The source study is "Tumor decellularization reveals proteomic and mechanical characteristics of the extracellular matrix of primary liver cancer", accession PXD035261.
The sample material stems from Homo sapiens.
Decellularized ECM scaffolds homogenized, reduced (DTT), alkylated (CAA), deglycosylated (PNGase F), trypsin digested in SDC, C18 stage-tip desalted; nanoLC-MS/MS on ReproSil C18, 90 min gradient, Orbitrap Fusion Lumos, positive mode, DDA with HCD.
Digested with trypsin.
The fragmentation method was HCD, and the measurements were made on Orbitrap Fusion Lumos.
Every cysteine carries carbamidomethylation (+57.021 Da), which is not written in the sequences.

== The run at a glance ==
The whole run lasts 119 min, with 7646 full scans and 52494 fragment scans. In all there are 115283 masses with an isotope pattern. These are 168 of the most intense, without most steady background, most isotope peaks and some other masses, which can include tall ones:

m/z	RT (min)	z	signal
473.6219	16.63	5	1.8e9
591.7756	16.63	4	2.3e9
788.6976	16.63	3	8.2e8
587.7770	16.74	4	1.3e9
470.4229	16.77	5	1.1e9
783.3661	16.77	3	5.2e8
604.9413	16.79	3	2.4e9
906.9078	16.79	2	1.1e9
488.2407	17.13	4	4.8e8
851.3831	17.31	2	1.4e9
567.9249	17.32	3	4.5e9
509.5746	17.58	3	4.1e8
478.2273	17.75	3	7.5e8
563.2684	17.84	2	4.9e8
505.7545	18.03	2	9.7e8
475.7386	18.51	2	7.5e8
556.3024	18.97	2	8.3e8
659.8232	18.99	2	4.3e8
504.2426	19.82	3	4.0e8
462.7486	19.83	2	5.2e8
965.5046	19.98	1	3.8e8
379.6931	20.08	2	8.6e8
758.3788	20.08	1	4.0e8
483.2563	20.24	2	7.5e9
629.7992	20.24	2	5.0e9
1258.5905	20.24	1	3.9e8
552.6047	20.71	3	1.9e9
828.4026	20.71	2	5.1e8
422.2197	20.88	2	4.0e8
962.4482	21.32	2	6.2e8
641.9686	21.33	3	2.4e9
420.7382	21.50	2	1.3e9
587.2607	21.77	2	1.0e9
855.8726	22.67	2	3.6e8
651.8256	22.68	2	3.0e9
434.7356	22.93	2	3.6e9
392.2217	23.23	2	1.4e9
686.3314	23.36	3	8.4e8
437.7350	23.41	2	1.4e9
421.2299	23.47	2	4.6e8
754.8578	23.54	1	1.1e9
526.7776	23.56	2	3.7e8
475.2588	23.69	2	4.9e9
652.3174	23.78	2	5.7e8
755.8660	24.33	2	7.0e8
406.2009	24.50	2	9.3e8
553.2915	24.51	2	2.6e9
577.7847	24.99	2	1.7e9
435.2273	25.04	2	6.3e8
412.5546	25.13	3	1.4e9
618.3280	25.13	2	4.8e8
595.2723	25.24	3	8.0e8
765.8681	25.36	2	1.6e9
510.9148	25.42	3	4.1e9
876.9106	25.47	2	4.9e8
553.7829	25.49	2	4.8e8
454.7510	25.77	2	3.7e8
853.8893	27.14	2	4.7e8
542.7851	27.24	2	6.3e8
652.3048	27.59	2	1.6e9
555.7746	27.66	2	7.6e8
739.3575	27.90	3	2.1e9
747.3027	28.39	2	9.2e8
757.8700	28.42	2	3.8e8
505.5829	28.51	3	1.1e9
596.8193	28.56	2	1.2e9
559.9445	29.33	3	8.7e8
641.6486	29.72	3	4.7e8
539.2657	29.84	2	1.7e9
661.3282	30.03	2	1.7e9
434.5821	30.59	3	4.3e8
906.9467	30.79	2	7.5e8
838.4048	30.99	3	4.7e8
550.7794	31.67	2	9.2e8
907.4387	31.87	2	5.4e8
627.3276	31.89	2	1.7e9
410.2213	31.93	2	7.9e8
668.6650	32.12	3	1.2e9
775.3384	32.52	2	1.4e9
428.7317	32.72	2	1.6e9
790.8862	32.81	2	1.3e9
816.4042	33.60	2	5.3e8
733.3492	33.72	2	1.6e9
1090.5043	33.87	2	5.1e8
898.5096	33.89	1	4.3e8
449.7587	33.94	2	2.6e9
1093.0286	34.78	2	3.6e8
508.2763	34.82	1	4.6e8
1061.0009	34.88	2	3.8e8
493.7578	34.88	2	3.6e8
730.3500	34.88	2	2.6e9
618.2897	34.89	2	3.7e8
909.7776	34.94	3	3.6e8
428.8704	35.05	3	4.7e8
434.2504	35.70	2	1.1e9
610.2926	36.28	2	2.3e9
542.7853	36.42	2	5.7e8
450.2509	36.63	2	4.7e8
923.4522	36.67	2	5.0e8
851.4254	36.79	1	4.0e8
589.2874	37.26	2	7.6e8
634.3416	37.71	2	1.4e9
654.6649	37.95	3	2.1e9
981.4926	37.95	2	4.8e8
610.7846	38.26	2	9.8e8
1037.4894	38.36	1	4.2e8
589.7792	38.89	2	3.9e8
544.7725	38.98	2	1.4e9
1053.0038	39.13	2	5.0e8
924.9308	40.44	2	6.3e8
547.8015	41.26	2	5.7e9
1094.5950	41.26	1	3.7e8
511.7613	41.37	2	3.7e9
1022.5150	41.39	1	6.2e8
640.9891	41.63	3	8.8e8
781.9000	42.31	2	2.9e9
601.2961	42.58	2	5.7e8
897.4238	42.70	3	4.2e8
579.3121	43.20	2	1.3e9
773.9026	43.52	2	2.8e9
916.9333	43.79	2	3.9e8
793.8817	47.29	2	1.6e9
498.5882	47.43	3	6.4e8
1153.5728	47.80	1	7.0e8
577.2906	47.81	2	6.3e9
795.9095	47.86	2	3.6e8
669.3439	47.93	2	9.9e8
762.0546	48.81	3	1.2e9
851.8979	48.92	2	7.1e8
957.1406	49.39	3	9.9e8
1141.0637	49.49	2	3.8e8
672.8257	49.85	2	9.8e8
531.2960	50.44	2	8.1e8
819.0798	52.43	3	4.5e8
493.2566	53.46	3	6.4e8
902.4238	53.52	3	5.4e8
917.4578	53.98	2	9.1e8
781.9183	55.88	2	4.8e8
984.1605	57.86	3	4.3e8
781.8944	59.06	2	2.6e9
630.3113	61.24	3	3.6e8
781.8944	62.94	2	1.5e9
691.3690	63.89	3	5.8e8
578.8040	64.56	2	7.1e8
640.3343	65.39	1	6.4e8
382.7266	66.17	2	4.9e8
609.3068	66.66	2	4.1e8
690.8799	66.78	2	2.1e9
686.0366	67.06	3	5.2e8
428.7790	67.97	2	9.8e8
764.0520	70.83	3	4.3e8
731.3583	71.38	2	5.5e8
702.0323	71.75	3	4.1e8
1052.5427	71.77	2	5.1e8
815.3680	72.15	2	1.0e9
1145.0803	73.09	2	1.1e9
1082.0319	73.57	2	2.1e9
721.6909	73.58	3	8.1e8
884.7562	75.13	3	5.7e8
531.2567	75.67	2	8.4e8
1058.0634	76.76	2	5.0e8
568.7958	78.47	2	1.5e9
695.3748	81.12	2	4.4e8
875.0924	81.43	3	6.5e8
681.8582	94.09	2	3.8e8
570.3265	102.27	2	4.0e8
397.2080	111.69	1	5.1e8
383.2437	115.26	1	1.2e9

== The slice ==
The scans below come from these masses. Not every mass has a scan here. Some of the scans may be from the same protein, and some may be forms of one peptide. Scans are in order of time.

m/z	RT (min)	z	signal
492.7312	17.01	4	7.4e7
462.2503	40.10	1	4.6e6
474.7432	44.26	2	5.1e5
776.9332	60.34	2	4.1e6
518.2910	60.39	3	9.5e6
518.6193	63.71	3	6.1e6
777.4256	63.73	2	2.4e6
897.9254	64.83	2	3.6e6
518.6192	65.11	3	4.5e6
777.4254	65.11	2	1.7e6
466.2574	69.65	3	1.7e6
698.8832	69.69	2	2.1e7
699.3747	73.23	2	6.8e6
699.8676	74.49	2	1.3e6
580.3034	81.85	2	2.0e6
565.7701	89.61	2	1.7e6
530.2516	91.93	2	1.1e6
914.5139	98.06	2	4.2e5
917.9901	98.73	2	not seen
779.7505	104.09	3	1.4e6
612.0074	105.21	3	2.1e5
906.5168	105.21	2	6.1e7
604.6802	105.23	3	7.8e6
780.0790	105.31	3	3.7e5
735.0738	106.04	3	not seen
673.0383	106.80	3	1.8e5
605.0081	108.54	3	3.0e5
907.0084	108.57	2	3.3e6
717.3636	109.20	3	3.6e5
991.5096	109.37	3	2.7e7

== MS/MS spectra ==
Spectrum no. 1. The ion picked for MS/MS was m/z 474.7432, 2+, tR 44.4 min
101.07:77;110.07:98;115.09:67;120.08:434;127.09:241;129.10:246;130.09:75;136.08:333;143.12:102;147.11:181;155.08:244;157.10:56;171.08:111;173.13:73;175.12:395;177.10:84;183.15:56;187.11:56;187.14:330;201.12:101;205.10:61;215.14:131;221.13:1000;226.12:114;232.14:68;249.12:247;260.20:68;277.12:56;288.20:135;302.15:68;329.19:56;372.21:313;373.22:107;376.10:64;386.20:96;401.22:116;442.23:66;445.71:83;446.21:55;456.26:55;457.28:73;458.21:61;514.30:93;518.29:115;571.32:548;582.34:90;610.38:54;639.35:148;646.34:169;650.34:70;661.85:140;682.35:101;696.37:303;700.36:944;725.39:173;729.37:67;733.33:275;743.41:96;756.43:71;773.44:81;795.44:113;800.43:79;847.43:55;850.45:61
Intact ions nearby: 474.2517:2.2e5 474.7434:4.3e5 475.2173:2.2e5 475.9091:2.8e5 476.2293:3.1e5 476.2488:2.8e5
Ions assigned:
y1 175.12
y2 288.20
y4 514.30
y5 571.32
y6 700.36
y7 847.43
b2 249.12
y6-H2O 682.35
a2 221.13
imm(F) 120.08
Peptide candidates:
1. TFEGPEIR, probability 99%

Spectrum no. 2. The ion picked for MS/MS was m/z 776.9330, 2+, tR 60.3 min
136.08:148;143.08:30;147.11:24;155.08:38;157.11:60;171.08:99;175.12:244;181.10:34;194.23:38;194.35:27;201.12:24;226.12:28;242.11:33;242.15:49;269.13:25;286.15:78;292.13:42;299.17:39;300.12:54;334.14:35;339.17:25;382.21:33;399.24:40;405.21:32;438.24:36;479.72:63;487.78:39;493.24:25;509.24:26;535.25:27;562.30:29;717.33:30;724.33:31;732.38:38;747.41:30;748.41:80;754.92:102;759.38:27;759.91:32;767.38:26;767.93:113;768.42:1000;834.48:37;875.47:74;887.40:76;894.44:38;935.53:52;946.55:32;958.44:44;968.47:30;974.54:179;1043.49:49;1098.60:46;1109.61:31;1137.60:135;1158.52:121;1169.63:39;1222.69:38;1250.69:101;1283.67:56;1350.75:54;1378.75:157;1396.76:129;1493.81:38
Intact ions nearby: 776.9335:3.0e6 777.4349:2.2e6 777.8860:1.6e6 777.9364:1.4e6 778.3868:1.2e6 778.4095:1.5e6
Ions assigned:
y1 175.12
y7 834.48
y8 935.53
y9 1098.60
y10 1169.63
y11 1283.67
y12 1396.76
b8 875.47
b8²⁺ 438.24
b9 974.54
b9²⁺ 487.78
b10 1137.60
b11 1250.69
b12 1378.75
y1-H2O 157.11
y2-NH3 286.15
y3-NH3 399.24
y4-NH3 562.30
b7-NH3 759.38
a9 946.55
a10 1109.61
a11 1222.69
a12 1350.75
precursor-H2O²⁺ 767.93
precursor-NH3²⁺ 768.42
int. LQ 242.15
int. LNA 299.17
int. YLQ 405.21
imm(Y) 136.08
Peptide candidates:
1. RLNAYTGVVYLQR, probability 99%

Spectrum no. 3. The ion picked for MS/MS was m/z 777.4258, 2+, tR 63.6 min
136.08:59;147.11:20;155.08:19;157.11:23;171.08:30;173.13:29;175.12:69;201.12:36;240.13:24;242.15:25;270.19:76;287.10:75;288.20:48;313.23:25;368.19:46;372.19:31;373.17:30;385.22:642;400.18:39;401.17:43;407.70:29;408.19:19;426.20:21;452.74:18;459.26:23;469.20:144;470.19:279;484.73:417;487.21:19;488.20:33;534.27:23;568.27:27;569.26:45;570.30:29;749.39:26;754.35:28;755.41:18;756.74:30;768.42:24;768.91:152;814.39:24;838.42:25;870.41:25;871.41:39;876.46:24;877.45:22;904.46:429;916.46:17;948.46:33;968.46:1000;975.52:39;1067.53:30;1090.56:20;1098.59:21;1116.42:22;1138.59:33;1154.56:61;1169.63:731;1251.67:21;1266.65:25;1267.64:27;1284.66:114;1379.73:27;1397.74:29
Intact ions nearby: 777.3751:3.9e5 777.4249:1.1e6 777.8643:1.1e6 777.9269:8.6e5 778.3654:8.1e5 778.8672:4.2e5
Compared with scan 2, the neutral mass is about 0.99 Da heavier. Shared peaks include scan 2's y1, y9 and y10. Shifted by that mass: that scan's b8 to 876.46, b9 to 975.52, b10 to 1138.59, b11 to 1251.67, b12 to 1379.73.
Ions assigned:
y1 175.12
y9 1098.59
y10 1169.63
y11 1284.66
y12 1397.74
b2 270.19
b3 385.22
b8 876.46
b9 975.52
b10 1138.59
b11 1251.67
b12 1379.73
y1-H2O 157.11
y8-H2O²⁺ 459.26
y11-H2O 1266.65
y11-NH3 1267.64
b3-NH3 368.19
precursor-H2O²⁺ 768.42
precursor-NH3²⁺ 768.91
imm(Y) 136.08
Peptide candidates:
1. RLN[Deamidated]AYTGVVYLQR, probability 99%

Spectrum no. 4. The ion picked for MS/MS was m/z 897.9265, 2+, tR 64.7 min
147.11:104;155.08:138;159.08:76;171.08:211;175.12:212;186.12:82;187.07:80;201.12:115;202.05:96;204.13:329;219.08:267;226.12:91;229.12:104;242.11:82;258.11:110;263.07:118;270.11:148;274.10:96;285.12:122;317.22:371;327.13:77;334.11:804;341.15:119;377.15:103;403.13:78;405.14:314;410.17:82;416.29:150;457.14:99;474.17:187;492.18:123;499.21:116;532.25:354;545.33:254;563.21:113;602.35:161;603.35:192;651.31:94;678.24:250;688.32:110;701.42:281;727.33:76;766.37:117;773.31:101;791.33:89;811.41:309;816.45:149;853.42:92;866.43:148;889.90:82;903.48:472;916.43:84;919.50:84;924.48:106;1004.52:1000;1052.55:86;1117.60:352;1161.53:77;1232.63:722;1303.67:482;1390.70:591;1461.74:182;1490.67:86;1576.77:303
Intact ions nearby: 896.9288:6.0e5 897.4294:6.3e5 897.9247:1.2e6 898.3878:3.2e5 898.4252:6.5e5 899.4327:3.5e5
Ions assigned:
y1 147.11
y2 204.13
y3 317.22
y4 416.29
y5 545.33
y7 701.42
y8 816.45
y9 903.48
y10 1004.52
y11 1117.60
y12 1232.63
y13 1303.67
y14 1390.70
y15 1461.74
y16 1576.77
b2 219.08
b3 334.11
b4 405.14
b5 492.18
b6 563.21
b7 678.24
b8 791.33
y2-H2O 186.12
b2-CH4SO 155.08
b3-CH4SO 270.11
b4-CH4SO 341.15
b5-H2O 474.17
b6-CH4SO 499.21
b8-H2O 773.31
a4 377.15
int. AS 159.08
int. N[Deamidated]A 187.07
int. N[Deamidated]I-CO 201.12
int. N[Deamidated]I 229.12
int. M[Oxidation]N[Deamidated] 263.07
int. N[Deamidated]AS 274.10
Peptide candidates:
1. AM[Oxidation]N[Deamidated]ASAN[Deamidated]ITSDGVEVLGK, probability 99%

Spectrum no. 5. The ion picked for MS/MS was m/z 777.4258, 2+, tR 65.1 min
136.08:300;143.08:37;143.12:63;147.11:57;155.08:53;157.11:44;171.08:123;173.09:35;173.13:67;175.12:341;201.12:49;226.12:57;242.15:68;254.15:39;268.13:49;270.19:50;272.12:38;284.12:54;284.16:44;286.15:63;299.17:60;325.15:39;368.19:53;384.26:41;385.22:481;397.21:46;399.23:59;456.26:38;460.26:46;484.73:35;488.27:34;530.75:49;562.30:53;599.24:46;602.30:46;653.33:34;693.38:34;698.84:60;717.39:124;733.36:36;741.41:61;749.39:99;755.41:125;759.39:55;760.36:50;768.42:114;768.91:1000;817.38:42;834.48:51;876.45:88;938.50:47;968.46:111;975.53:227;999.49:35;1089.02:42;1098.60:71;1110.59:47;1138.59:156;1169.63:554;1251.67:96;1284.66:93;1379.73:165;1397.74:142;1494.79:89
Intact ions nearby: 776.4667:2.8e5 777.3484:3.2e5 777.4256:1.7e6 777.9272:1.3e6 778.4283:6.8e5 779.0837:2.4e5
Same precursor as scan 3, but 2 min later. Recurring here: that scan's b10, b11, b12, y1, y9, y10, y11 and y12.
Ions assigned:
y1 175.12
y7 834.48
y9 1098.60
y10 1169.63
y11 1284.66
y12 1397.74
b2 270.19
b3 385.22
b4 456.26
b8 876.45
b9 975.53
b9²⁺ 488.27
b10 1138.59
b11 1251.67
b12 1379.73
y1-H2O 157.11
y2-NH3 286.15
y3-NH3 399.23
y4-NH3 562.30
b3-NH3 368.19
b5-NH3 602.30
b7-NH3 760.36
a10 1110.59
precursor-H2O²⁺ 768.42
precursor-NH3²⁺ 768.91
int. LQ 242.15
imm(Y) 136.08
Peptide candidates:
1. RLN[Deamidated]AYTGVVYLQR, probability 99%

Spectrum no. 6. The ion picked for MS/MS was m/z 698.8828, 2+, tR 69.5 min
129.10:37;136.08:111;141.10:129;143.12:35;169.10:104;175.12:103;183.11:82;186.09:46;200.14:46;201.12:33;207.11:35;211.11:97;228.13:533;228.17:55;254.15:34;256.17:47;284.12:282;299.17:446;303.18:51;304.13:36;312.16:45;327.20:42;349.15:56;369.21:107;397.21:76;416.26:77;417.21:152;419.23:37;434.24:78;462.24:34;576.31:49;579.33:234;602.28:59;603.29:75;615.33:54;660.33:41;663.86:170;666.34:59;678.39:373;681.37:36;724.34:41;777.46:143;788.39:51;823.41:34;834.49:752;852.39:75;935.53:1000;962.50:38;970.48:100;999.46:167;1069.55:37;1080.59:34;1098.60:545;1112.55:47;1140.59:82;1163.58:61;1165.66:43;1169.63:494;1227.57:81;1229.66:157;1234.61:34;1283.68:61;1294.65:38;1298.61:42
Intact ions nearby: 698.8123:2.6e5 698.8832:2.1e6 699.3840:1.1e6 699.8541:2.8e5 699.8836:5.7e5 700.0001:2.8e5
Compared with scan 2, this peptide measures about 156.10 Da lighter. Shared peaks include scan 2's y1, y7, y8, y9, y10 and y11.
Ions assigned:
y1 175.12
y2 303.18
y3 416.26
y4 579.33
y5 678.39
y6 777.46
y7 834.49
y8 935.53
y9 1098.60
y10 1169.63
y11 1283.68
b2 228.13
b3 299.17
b4 462.24
y9-H2O 1080.59
y10-H2O²⁺ 576.31
b2-NH3 211.11
a2 200.14
a4 434.24
int. NA 186.09
int. GVV 256.17
int. NAY 349.15
imm(Y) 136.08
Peptide candidates:
1. LNAYTGVVYLQR, probability 99%

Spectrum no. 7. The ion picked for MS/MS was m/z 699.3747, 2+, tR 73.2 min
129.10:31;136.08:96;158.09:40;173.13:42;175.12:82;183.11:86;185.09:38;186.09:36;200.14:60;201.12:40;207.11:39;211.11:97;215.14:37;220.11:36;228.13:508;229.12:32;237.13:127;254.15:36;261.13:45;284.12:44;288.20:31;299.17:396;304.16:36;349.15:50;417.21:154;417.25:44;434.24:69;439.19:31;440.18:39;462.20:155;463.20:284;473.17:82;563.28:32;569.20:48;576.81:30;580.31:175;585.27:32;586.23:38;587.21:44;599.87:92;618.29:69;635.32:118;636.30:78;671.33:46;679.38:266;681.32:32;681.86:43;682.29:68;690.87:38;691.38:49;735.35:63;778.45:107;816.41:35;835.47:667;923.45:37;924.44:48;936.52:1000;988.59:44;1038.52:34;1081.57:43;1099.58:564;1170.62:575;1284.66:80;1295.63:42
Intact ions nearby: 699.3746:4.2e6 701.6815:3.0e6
Against scan 6, the neutral mass is about 0.98 Da heavier. The peaks in common include scan 6's b2, b3 and y1. Moved by the same mass: that scan's y2 to 304.16, y3 to 417.25, y4 to 580.31, y5 to 679.38, y6 to 778.45.
Ions assigned:
y1 175.12
y2 304.16
y3 417.25
y4 580.31
y5 679.38
y6 778.45
y7 835.47
y8 936.52
y9 1099.58
y10 1170.62
y11 1284.66
b2 228.13
b3 299.17
b5 563.28
y1-NH3 158.09
y9-H2O 1081.57
y10-H2O²⁺ 576.81
b2-NH3 211.11
a2 200.14
precursor-NH3²⁺ 690.87
int. NA 186.09
int. NAY 349.15
imm(Y) 136.08
precursor-NH3²⁺ iso1 691.38
Peptide candidates:
1. LNAYTGVVYLQ[Deamidated]R, probability 99%

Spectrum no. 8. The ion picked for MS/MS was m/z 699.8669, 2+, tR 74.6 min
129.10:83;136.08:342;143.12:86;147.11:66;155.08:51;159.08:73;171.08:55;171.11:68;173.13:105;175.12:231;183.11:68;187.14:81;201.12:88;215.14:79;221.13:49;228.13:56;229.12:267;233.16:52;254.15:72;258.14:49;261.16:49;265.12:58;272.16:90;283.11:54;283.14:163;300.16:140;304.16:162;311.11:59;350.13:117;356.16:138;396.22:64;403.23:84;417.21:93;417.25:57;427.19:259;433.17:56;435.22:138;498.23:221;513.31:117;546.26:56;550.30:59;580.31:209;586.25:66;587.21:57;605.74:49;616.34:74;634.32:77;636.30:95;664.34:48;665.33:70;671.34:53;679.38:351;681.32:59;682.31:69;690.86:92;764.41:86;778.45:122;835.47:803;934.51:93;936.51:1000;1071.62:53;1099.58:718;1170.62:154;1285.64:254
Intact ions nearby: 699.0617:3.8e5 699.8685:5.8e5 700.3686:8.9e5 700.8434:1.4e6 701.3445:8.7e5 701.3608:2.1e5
Compared with scan 7, this peptide measures about 0.98 Da heavier. The peaks in common include scan 7's y3, y4, y5, y6, y7, y8, y9 and y10. Moved by the same mass: scan 7's b2 to 229.12, b3 to 300.16, y11 to 1285.64.
Ions assigned:
y1 175.12
y2 304.16
y3 417.25
y4 580.31
y5 679.38
y6 778.45
y7 835.47
y8 936.51
y9 1099.58
y9²⁺ 550.30
y10 1170.62
y11 1285.64
b2 229.12
b3 300.16
y11-H2O²⁺ 634.32
b5-H2O 546.26
a2 201.12
a3 272.16
precursor-H2O²⁺ 690.86
int. TG 159.08
int. TGV 258.14
int. YT 265.12
int. N[Deamidated]AY 350.13
imm(Y) 136.08
Peptide candidates:
1. LN[Deamidated]AYTGVVYLQ[Deamidated]R, probability 99%

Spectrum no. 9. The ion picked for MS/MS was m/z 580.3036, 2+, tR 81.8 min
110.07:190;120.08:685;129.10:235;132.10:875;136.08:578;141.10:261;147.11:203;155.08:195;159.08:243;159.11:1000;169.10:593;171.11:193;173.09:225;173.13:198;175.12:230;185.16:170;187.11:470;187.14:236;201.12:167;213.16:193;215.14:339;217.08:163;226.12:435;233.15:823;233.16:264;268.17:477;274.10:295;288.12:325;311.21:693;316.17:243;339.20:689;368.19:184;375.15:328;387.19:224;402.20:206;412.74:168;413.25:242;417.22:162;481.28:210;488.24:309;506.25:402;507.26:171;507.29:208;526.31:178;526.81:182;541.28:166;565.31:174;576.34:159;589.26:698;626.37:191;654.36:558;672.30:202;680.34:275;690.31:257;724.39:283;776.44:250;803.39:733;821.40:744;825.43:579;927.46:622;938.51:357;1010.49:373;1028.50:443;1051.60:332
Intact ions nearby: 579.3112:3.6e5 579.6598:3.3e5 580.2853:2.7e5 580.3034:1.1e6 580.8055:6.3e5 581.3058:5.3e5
Ions assigned:
y1 132.10
y2 233.15
y5 506.25
y8 821.40
b2 171.11
b3 268.17
b4 339.20
b6 507.29
b7 654.36
b10 927.46
b11 1028.50
y2-H2O 215.14
y4-H2O 387.19
y5-H2O 488.24
y8-H2O 803.39
b11-H2O 1010.49
a4 311.21
a7 626.37
int. GPA 226.12
int. TGD 274.10
int. PAF 316.17
int. TGDT 375.15
int. PAFT 417.22
int. PAFTGD 589.26
imm(F) 120.08
Peptide candidates:
1. IGPAPAFTGDTI, probability 99%

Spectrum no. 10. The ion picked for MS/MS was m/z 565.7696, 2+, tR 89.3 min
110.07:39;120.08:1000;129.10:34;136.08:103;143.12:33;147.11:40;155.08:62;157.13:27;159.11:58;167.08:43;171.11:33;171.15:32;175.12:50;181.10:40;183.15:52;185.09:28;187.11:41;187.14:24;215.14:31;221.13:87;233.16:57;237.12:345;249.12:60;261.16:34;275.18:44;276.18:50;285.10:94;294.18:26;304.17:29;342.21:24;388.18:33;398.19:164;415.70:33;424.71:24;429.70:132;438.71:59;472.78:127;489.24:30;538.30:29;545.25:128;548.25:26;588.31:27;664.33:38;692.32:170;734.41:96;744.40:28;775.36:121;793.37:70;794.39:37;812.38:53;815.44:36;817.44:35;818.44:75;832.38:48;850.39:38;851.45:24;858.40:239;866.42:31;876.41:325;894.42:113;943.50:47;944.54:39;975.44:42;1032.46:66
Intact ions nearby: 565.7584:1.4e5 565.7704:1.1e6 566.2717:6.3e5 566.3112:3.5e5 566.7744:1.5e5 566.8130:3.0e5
Ions assigned:
y2 237.12
b2 285.10
b3 398.19
b4 545.25
b5 692.32
b6 793.37
b7 894.42
b6-H2O 775.36
b6-H2O²⁺ 388.18
b7-H2O 876.41
b7-H2O²⁺ 438.71
a5 664.33
a7 866.42
int. FT-CO 221.13
int. IF-CO 233.16
int. FT 249.12
int. IF 261.16
imm(H) 110.07
imm(F) 120.08
Peptide candidates:
1. M[Oxidation]HIFFTTFA, probability 95%

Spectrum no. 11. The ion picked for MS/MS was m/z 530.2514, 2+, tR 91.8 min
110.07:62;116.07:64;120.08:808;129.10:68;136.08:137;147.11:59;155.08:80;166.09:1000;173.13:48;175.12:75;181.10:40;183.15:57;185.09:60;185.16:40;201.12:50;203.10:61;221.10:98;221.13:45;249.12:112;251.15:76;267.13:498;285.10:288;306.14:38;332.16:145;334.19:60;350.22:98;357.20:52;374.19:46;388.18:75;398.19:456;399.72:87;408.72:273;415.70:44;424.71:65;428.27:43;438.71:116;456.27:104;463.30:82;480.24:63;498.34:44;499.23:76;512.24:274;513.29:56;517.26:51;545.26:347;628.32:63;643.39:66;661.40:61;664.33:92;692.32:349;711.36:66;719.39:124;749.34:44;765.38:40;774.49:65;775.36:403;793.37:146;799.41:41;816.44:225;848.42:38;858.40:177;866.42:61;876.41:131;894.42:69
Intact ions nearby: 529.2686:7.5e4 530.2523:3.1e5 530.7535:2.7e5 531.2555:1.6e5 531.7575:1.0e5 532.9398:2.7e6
Relative to scan 10, this peptide measures about 71.04 Da lighter. Shared peaks include scan 10's b2, b3, b4, b5, b6 and b7. Shifted by that mass: that scan's y2 to 166.09 (y1 here).
Ions assigned:
y1 166.09
y2 267.13
b2 285.10
b3 398.19
b4 545.26
b5 692.32
b6 793.37
b7 894.42
y2-H2O 249.12
b2-CH4SO 221.10
b3-CH4SO 334.19
b5-CH4SO 628.32
b6-H2O 775.36
b6-H2O²⁺ 388.18
b7-H2O 876.41
b7-H2O²⁺ 438.71
a4 517.26
a5 664.33
a6 765.38
a7 866.42
int. TT-H2O 185.09
int. TT 203.10
int. HI 251.15
imm(H) 110.07
imm(F) 120.08
Peptide candidates:
1. M[Oxidation]HIFFTTF, probability 95%

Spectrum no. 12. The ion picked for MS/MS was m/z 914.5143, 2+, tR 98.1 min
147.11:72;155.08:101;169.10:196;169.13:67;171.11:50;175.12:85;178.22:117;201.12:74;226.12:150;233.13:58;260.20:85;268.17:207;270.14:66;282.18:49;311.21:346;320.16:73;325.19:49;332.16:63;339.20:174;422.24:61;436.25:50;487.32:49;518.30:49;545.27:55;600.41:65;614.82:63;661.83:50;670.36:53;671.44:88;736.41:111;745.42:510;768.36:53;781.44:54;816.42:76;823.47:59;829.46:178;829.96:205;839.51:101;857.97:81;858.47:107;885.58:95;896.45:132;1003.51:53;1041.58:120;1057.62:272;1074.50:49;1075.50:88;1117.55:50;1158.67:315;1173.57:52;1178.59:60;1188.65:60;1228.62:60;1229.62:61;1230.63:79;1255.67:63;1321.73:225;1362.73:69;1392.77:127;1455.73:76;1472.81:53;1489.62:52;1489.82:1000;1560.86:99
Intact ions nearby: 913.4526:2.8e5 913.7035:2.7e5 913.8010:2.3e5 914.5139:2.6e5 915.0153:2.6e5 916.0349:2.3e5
Ions assigned: none
Peptide candidates: unidentified

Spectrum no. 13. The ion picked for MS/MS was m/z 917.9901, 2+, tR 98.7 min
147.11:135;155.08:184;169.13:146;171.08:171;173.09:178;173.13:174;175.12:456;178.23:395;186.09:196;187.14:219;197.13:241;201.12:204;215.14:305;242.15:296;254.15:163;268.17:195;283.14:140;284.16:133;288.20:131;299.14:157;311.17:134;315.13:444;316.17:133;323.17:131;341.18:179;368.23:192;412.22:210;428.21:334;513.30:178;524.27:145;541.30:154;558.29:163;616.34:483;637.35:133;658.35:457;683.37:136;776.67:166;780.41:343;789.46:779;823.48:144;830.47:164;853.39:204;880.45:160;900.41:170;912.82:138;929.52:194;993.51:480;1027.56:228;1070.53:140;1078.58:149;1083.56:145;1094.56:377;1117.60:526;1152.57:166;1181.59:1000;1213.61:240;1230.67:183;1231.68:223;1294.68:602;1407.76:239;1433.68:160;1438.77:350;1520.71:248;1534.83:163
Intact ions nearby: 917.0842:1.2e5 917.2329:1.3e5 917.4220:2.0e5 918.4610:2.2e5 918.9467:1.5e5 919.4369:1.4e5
Ions assigned:
y1 175.12
y2 288.20
y7 789.46
y9 993.51
y10 1094.56
y11 1181.59
y12 1294.68
y13 1407.76
b2 186.09
b3 315.13
b4 428.21
b5 541.30
y9-CH4SO 929.52
y11-CH4SO 1117.60
y12-CH4SO 1230.67
b5-NH3 524.27
b6-NH3 637.35
a5 513.30
y12-CH4SO iso1 1231.68
Peptide candidates:
1. ANELLLSTGM[Oxidation]PGSFLIR, probability 99%

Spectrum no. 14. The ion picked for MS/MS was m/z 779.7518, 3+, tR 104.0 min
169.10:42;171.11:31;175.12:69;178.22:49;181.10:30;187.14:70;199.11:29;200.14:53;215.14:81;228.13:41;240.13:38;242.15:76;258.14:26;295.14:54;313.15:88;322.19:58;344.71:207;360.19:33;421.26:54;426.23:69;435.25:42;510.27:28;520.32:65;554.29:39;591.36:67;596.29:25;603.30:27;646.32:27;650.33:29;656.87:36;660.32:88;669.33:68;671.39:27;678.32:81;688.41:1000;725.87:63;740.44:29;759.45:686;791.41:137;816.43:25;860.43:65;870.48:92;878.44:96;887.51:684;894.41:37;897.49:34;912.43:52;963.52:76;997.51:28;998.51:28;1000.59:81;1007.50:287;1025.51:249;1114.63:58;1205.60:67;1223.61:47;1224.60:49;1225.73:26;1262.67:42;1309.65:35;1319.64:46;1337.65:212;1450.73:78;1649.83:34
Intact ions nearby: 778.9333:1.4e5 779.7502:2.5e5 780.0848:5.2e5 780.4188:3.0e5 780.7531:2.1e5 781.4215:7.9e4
Ions assigned:
y1 175.12
y2 322.19
y3 421.26
y4 520.32
y5 591.36
y6 688.41
y6²⁺ 344.71
y7 759.45
y8 887.51
y9 1000.59
y10 1114.63
y12²⁺ 656.87
b2 215.14
b5 678.32
b6 791.41
b7 878.44
b8 1025.51
b10 1223.61
b11 1337.65
b11²⁺ 669.33
b12 1450.73
b12²⁺ 725.87
b14 1649.83
y6-NH3 671.39
y8-NH3 870.48
b3-H2O 360.19
b7-H2O 860.43
b8-H2O 1007.50
b10-H2O 1205.60
b10-H2O²⁺ 603.30
b11-H2O 1319.64
a2 187.14
a5 650.33
a8 997.51
int. AP 169.10
int. AV 171.11
int. PT-H2O 181.10
int. PT 199.11
int. NI-CO 200.14
int. NI 228.13
int. APA 240.13
int. IQ 242.15
int. PTN-H2O 295.14
int. PTN 313.15
int. PTNI 426.23
int. PTNIQ 554.29
a8 iso1 998.51
b10 iso1 1224.60
Peptide candidates:
1. ITYYHLSFPTNIQAPAVVFR, probability 99%

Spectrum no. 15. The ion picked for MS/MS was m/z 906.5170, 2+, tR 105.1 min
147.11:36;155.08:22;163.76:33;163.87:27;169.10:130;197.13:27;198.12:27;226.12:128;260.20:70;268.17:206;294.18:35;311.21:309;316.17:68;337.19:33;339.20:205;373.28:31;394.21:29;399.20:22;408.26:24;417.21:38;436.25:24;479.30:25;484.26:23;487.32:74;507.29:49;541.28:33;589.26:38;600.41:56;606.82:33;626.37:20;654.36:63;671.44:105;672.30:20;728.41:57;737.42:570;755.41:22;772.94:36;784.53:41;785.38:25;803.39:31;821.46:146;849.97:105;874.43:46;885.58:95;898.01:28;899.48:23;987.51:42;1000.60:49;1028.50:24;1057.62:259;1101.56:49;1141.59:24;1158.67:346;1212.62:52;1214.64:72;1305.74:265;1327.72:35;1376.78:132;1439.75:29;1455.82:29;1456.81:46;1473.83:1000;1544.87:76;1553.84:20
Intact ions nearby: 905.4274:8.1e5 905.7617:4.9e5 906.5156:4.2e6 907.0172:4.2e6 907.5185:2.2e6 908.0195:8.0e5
Relative to scan 9, the neutral mass is about 652.43 Da heavier. Shared peaks include that scan's b3, b4, b6, b7 and b11. Moved by the same mass: scan 9's y1 to 784.53 (y7 here), y2 to 885.58 (y8 here), y5 to 1158.67 (y11 here), y8 to 1473.83 (y14 here).
Ions assigned:
y1 147.11
y2 260.20
y3 373.28
y4 487.32
y5 600.41
y6 671.44
y7 784.53
y8 885.58
y9 1000.60
y10 1057.62
y11 1158.67
y12 1305.74
y13 1376.78
y14 1473.83
y14²⁺ 737.42
y15 1544.87
y15²⁺ 772.94
y16²⁺ 821.46
y17²⁺ 849.97
b3 268.17
b4 339.20
b5 436.25
b6 507.29
b7 654.36
b8 755.41
b11 1028.50
b12 1141.59
b13 1212.62
b15 1439.75
y14-H2O 1455.82
y14-NH3 1456.81
y14-H2O²⁺ 728.41
a4 311.21
a5 408.26
a6 479.30
a7 626.37
precursor-NH3²⁺ 898.01
int. GP 155.08
int. PA 169.10
int. GPA 226.12
int. PAF 316.17
int. PAPA 337.19
int. PAFT 417.21
int. PAPAF 484.26
int. PAFTGD 589.26
Peptide candidates:
1. IGPAPAFTGDTIALNIIK, probability 99%

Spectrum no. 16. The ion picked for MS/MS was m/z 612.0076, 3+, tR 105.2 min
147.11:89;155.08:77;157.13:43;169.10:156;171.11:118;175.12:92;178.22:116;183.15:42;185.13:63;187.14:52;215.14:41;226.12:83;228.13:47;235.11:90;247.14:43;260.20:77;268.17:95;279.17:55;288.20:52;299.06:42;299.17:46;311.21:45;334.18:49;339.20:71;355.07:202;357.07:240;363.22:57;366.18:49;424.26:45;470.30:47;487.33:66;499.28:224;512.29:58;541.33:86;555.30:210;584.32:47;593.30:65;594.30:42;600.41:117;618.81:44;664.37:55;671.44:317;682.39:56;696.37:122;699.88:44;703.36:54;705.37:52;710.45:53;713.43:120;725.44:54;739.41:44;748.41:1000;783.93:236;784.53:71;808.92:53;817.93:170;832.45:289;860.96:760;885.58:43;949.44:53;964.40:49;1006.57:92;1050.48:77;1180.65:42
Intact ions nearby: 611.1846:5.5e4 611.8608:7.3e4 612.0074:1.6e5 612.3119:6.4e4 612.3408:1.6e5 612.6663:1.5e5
Compared with scan 15, this peptide measures about 21.98 Da heavier. Shared peaks include scan 15's b4, y1, y2, y4, y5, y6, y7 and y8. Moved by the same mass, divided by the ion's charge: scan 15's b11 to 1050.48, y11 to 1180.65, y14²⁺ to 748.41, y15²⁺ to 783.93, y16²⁺ to 832.45.
Ions assigned:
y1 147.11
y2 260.20
y3²⁺ 187.14
y4 487.33
y5 600.41
y6 671.44
y7 784.53
y8 885.58
y11 1180.65
y12²⁺ 664.37
y13²⁺ 699.88
y14²⁺ 748.41
y15²⁺ 783.93
y16²⁺ 832.45
y16³⁺ 555.30
y17²⁺ 860.96
b2 171.11
b3 268.17
b4 339.20
b10 949.44
b11 1050.48
y4-NH3 470.30
y14-H2O²⁺ 739.41
a4 311.21
int. GP 155.08
int. IA-CO 157.13
int. PA 169.10
int. IA 185.13
int. TI 215.14
int. GPA 226.12
int. LN 228.13
int. ALN 299.17
Peptide candidates:
1. IGPAPAFTGDTIALNIIK and a sodium ion in place of a proton (+21.982 Da), position not fixed by the fragments, probability 90%

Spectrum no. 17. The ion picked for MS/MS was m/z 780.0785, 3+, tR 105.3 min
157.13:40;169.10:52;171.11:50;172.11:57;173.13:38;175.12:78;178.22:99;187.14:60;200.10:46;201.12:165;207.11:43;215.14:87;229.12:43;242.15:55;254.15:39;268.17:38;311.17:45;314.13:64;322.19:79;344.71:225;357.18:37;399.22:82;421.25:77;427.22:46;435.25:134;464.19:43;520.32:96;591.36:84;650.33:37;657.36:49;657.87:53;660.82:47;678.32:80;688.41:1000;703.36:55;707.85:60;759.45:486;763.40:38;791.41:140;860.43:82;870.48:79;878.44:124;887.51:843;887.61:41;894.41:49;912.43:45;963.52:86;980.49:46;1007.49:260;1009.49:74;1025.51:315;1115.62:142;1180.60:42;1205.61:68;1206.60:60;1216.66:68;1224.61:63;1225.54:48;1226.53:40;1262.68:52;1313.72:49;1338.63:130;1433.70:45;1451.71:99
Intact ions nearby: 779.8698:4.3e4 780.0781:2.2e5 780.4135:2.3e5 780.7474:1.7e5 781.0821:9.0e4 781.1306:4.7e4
Relative to scan 14, the neutral mass is about 0.98 Da heavier. The peaks in common include that scan's y2, y3, y4, y5, y6, y6²⁺, y7 and y8. Shifted by that mass, divided by the ion's charge: scan 14's b11 to 1338.63, b12 to 1451.71, y10 to 1115.62, y12²⁺ to 657.36.
Ions assigned:
y1 175.12
y2 322.19
y3 421.25
y4 520.32
y5 591.36
y6 688.41
y6²⁺ 344.71
y7 759.45
y8 887.51
y10 1115.62
y11 1216.66
y12 1313.72
y12²⁺ 657.36
b2 215.14
b5 678.32
b6 791.41
b7 878.44
b8 1025.51
b11 1338.63
b12 1451.71
y8-NH3 870.48
b7-H2O 860.43
b8-H2O 1007.49
b11-H2O²⁺ 660.82
b12-H2O 1433.70
a2 187.14
a5 650.33
int. AP 169.10
int. AV 171.11
int. QA-CO 172.11
int. LS-CO 173.13
int. QA 200.10
int. LS 201.12
int. N[Deamidated]I 229.12
int. IQ 242.15
int. PAV 268.17
int. PTN[Deamidated] 314.13
int. N[Deamidated]IQ 357.18
int. PTN[Deamidated]I 427.22
int. YYH 464.19
y12²⁺ iso1 657.87
Peptide candidates:
1. ITYYHLSFPTN[Deamidated]IQAPAVVFR, probability 99%

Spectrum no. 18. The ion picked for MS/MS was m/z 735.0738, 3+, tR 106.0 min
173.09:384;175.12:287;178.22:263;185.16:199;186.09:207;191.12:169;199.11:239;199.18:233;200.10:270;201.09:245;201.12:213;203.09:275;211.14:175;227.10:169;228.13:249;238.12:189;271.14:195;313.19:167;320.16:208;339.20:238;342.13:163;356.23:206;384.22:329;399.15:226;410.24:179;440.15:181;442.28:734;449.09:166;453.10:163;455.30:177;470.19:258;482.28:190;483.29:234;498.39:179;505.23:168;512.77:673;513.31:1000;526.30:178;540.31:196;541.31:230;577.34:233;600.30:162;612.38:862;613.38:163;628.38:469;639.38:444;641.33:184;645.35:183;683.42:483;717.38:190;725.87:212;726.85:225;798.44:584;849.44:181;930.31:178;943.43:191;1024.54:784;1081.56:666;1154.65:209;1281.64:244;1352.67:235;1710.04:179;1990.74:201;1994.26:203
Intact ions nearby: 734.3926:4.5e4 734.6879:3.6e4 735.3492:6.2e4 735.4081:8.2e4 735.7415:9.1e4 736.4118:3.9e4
Ions assigned:
y1 175.12
y4 442.28
y5 513.31
y6 612.38
y7 683.42
y8 798.44
y10 1024.54
y10²⁺ 512.77
y11 1081.56
y13 1281.64
y13²⁺ 641.33
y14 1352.67
b3 200.10
b4 271.14
b5 384.22
b6 483.29
b7 540.31
b8 639.38
y15-H2O²⁺ 717.38
a5 356.23
a6 455.30
int. AE-CO 173.09
int. PE-CO 199.11
int. AE 201.09
int. PE 227.10
int. GAAL 313.19
int. AVAP 339.20
int. PED 342.13
int. GPED 399.15
Peptide candidates:
1. AGAALVGVLVAEAGPEDAVAPGLR, probability 99%

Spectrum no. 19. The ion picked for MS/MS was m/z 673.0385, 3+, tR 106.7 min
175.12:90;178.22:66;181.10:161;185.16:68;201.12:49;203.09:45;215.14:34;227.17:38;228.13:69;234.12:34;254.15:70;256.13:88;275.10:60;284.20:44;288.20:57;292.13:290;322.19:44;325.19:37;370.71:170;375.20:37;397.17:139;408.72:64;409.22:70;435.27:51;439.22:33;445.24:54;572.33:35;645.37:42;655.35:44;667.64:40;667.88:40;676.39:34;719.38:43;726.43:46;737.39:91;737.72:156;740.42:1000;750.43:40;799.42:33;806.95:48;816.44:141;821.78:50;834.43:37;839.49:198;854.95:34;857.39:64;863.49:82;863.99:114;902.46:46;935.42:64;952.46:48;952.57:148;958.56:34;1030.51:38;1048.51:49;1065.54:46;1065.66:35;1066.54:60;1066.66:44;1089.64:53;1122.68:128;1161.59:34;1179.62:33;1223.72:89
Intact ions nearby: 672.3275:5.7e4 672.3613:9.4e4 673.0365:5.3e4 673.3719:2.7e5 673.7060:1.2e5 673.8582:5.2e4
Ions assigned:
y1 175.12
y2 322.19
y3 435.27
y4 572.33
y6 740.42
y6²⁺ 370.71
y7 839.49
y8 952.57
y9 1065.66
y10 1122.68
y11 1223.72
y12²⁺ 676.39
y14²⁺ 806.95
y15²⁺ 863.49
b2 292.13
b8 952.46
b9 1065.54
y12-NH3²⁺ 667.88
b2-NH3 275.10
b8-NH3 935.42
b9-NH3 1048.51
b10-NH3 1161.59
int. LL 227.17
int. LN 228.13
int. GLL 284.20
int. LNF 375.20
y15²⁺ iso1 863.99
b9 iso1 1066.54
y9 iso1 1066.66
Peptide candidates:
1. YQLNFQTGLLVPAHIFR, probability 99%

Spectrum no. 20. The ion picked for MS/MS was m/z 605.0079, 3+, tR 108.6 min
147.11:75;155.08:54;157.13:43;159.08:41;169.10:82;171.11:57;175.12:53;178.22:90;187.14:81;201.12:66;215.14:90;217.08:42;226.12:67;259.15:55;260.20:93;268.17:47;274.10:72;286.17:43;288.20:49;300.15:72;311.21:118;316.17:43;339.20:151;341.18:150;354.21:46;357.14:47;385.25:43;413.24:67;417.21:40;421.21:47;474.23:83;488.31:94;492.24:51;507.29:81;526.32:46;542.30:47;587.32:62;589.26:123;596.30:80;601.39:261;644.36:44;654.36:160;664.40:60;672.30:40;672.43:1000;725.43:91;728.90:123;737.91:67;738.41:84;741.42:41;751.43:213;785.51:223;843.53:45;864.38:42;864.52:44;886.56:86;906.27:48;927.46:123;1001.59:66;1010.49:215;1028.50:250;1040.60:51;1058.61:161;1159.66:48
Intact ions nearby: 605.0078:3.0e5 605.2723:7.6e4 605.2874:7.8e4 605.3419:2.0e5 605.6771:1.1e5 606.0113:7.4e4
Relative to scan 15, the neutral mass is about 0.98 Da heavier. Shared peaks include that scan's b3, b4, b6, b7, b11, y1 and y2. Moved by the same mass: that scan's y4 to 488.31, y5 to 601.39, y6 to 672.43, y7 to 785.51, y8 to 886.56.
Ions assigned:
y1 147.11
y2 260.20
y3²⁺ 187.14
y4 488.31
y5 601.39
y6 672.43
y7 785.51
y8 886.56
y9 1001.59
y10 1058.61
y11 1159.66
y14²⁺ 737.91
b2 171.11
b3 268.17
b4 339.20
b6 507.29
b7 654.36
b10 927.46
b11 1028.50
y10-H2O 1040.60
y14-H2O²⁺ 728.90
b11-H2O 1010.49
a4 311.21
int. GP 155.08
int. TG 159.08
int. PA 169.10
int. TI 215.14
int. DT 217.08
int. GPA 226.12
int. TGD 274.10
int. TIA 286.17
int. ALN[Deamidated] 300.15
int. PAF 316.17
int. IALN[Deamidated] 413.24
int. PAFT 417.21
int. PAFTG 474.23
int. PAFTGD 589.26
y14²⁺ iso1 738.41
Peptide candidates:
1. IGPAPAFTGDTIALN[Deamidated]IIK, probability 98%

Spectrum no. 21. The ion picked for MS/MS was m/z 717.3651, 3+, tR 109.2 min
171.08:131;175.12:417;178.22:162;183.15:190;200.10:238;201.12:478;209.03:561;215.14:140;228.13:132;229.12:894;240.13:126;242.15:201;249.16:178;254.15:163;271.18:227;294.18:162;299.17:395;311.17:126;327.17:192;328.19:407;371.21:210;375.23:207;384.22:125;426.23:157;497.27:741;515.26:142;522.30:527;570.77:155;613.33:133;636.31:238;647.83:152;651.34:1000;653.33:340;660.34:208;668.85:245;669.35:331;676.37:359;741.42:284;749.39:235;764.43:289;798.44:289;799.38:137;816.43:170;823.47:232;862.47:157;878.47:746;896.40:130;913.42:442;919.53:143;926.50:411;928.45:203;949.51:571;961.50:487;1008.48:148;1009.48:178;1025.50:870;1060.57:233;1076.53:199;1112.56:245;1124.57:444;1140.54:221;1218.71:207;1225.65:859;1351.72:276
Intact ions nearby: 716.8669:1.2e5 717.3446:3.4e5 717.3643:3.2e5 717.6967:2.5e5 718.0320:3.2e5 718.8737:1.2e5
Ions assigned:
y1 175.12
y3 375.23
y4 522.30
y5 651.34
y6 764.43
y7 878.47
y8 1025.50
y9 1124.57
b2 229.12
b3 328.19
b7 799.38
b8 913.42
y2-NH3 271.18
y8-CH4SO 961.50
y9-CH4SO 1060.57
b8-NH3 896.40
b9-NH3 1009.48
a2 201.12
int. NL 228.13
Peptide candidates:
1. VEVLDENNLVM[Oxidation]NLEFSIR, probability 99%

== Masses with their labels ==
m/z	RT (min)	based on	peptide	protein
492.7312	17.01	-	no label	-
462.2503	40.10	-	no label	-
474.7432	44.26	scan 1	TFEGPEIR	COL14A1
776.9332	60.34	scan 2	RLNAYTGVVYLQR	FBLN2
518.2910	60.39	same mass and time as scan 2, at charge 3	RLNAYTGVVYLQR	FBLN2
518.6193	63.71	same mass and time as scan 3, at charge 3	RLN[Deamidated]AYTGVVYLQR	FBLN2
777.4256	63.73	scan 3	RLN[Deamidated]AYTGVVYLQR	FBLN2
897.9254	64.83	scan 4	AM[Oxidation]N[Deamidated]ASAN[Deamidated]ITSDGVEVLGK	COL14A1
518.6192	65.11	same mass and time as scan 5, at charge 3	RLN[Deamidated]AYTGVVYLQR	FBLN2
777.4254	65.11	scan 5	RLN[Deamidated]AYTGVVYLQR	FBLN2
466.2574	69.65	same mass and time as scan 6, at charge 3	LNAYTGVVYLQR	FBLN2
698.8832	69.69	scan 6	LNAYTGVVYLQR	FBLN2
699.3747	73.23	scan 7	LNAYTGVVYLQ[Deamidated]R	FBLN2
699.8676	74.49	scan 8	LN[Deamidated]AYTGVVYLQ[Deamidated]R	FBLN2
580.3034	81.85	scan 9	IGPAPAFTGDTI	FBLN2
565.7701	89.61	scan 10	M[Oxidation]HIFFTTFA	FBLN2
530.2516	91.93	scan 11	M[Oxidation]HIFFTTF	FBLN2
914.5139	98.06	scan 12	no label	-
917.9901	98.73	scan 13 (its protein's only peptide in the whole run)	ANELLLSTGM[Oxidation]PGSFLIR	SH2D4A (rests on one peptide)
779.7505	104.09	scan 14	ITYYHLSFPTNIQAPAVVFR	FBLN1
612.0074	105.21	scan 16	IGPAPAFTGDTIALNIIK with a sodium ion in place of a proton (+21.982 Da); the site is not settled	FBLN2
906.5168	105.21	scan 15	IGPAPAFTGDTIALNIIK	FBLN2
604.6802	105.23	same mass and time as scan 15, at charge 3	IGPAPAFTGDTIALNIIK	FBLN2
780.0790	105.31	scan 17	ITYYHLSFPTN[Deamidated]IQAPAVVFR	FBLN1
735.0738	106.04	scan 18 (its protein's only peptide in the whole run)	AGAALVGVLVAEAGPEDAVAPGLR	C2orf72 (rests on one peptide)
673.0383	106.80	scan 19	YQLNFQTGLLVPAHIFR	FBLN2
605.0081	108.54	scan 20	IGPAPAFTGDTIALN[Deamidated]IIK	FBLN2
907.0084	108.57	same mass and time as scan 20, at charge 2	IGPAPAFTGDTIALN[Deamidated]IIK	FBLN2
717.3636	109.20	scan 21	VEVLDENNLVM[Oxidation]NLEFSIR	SPP2
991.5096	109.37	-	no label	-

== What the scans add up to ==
- Scans 1 and 4: 2 peptides of Collagen alpha-1(XIV) chain (COL14A1, Q05707). These scans cover residues 1343-1350 and 1382-1399 of its 1796 residues.
- Scans 2, 3, 5, 6, 7, 8, 9, 10, 11, 15, 16, 19 and 20: 7 peptides of Fibulin-2 (FBLN2, P98095). These scans cover residues 1089-1123, 1134-1146 and 1175-1183 of its 1184 residues.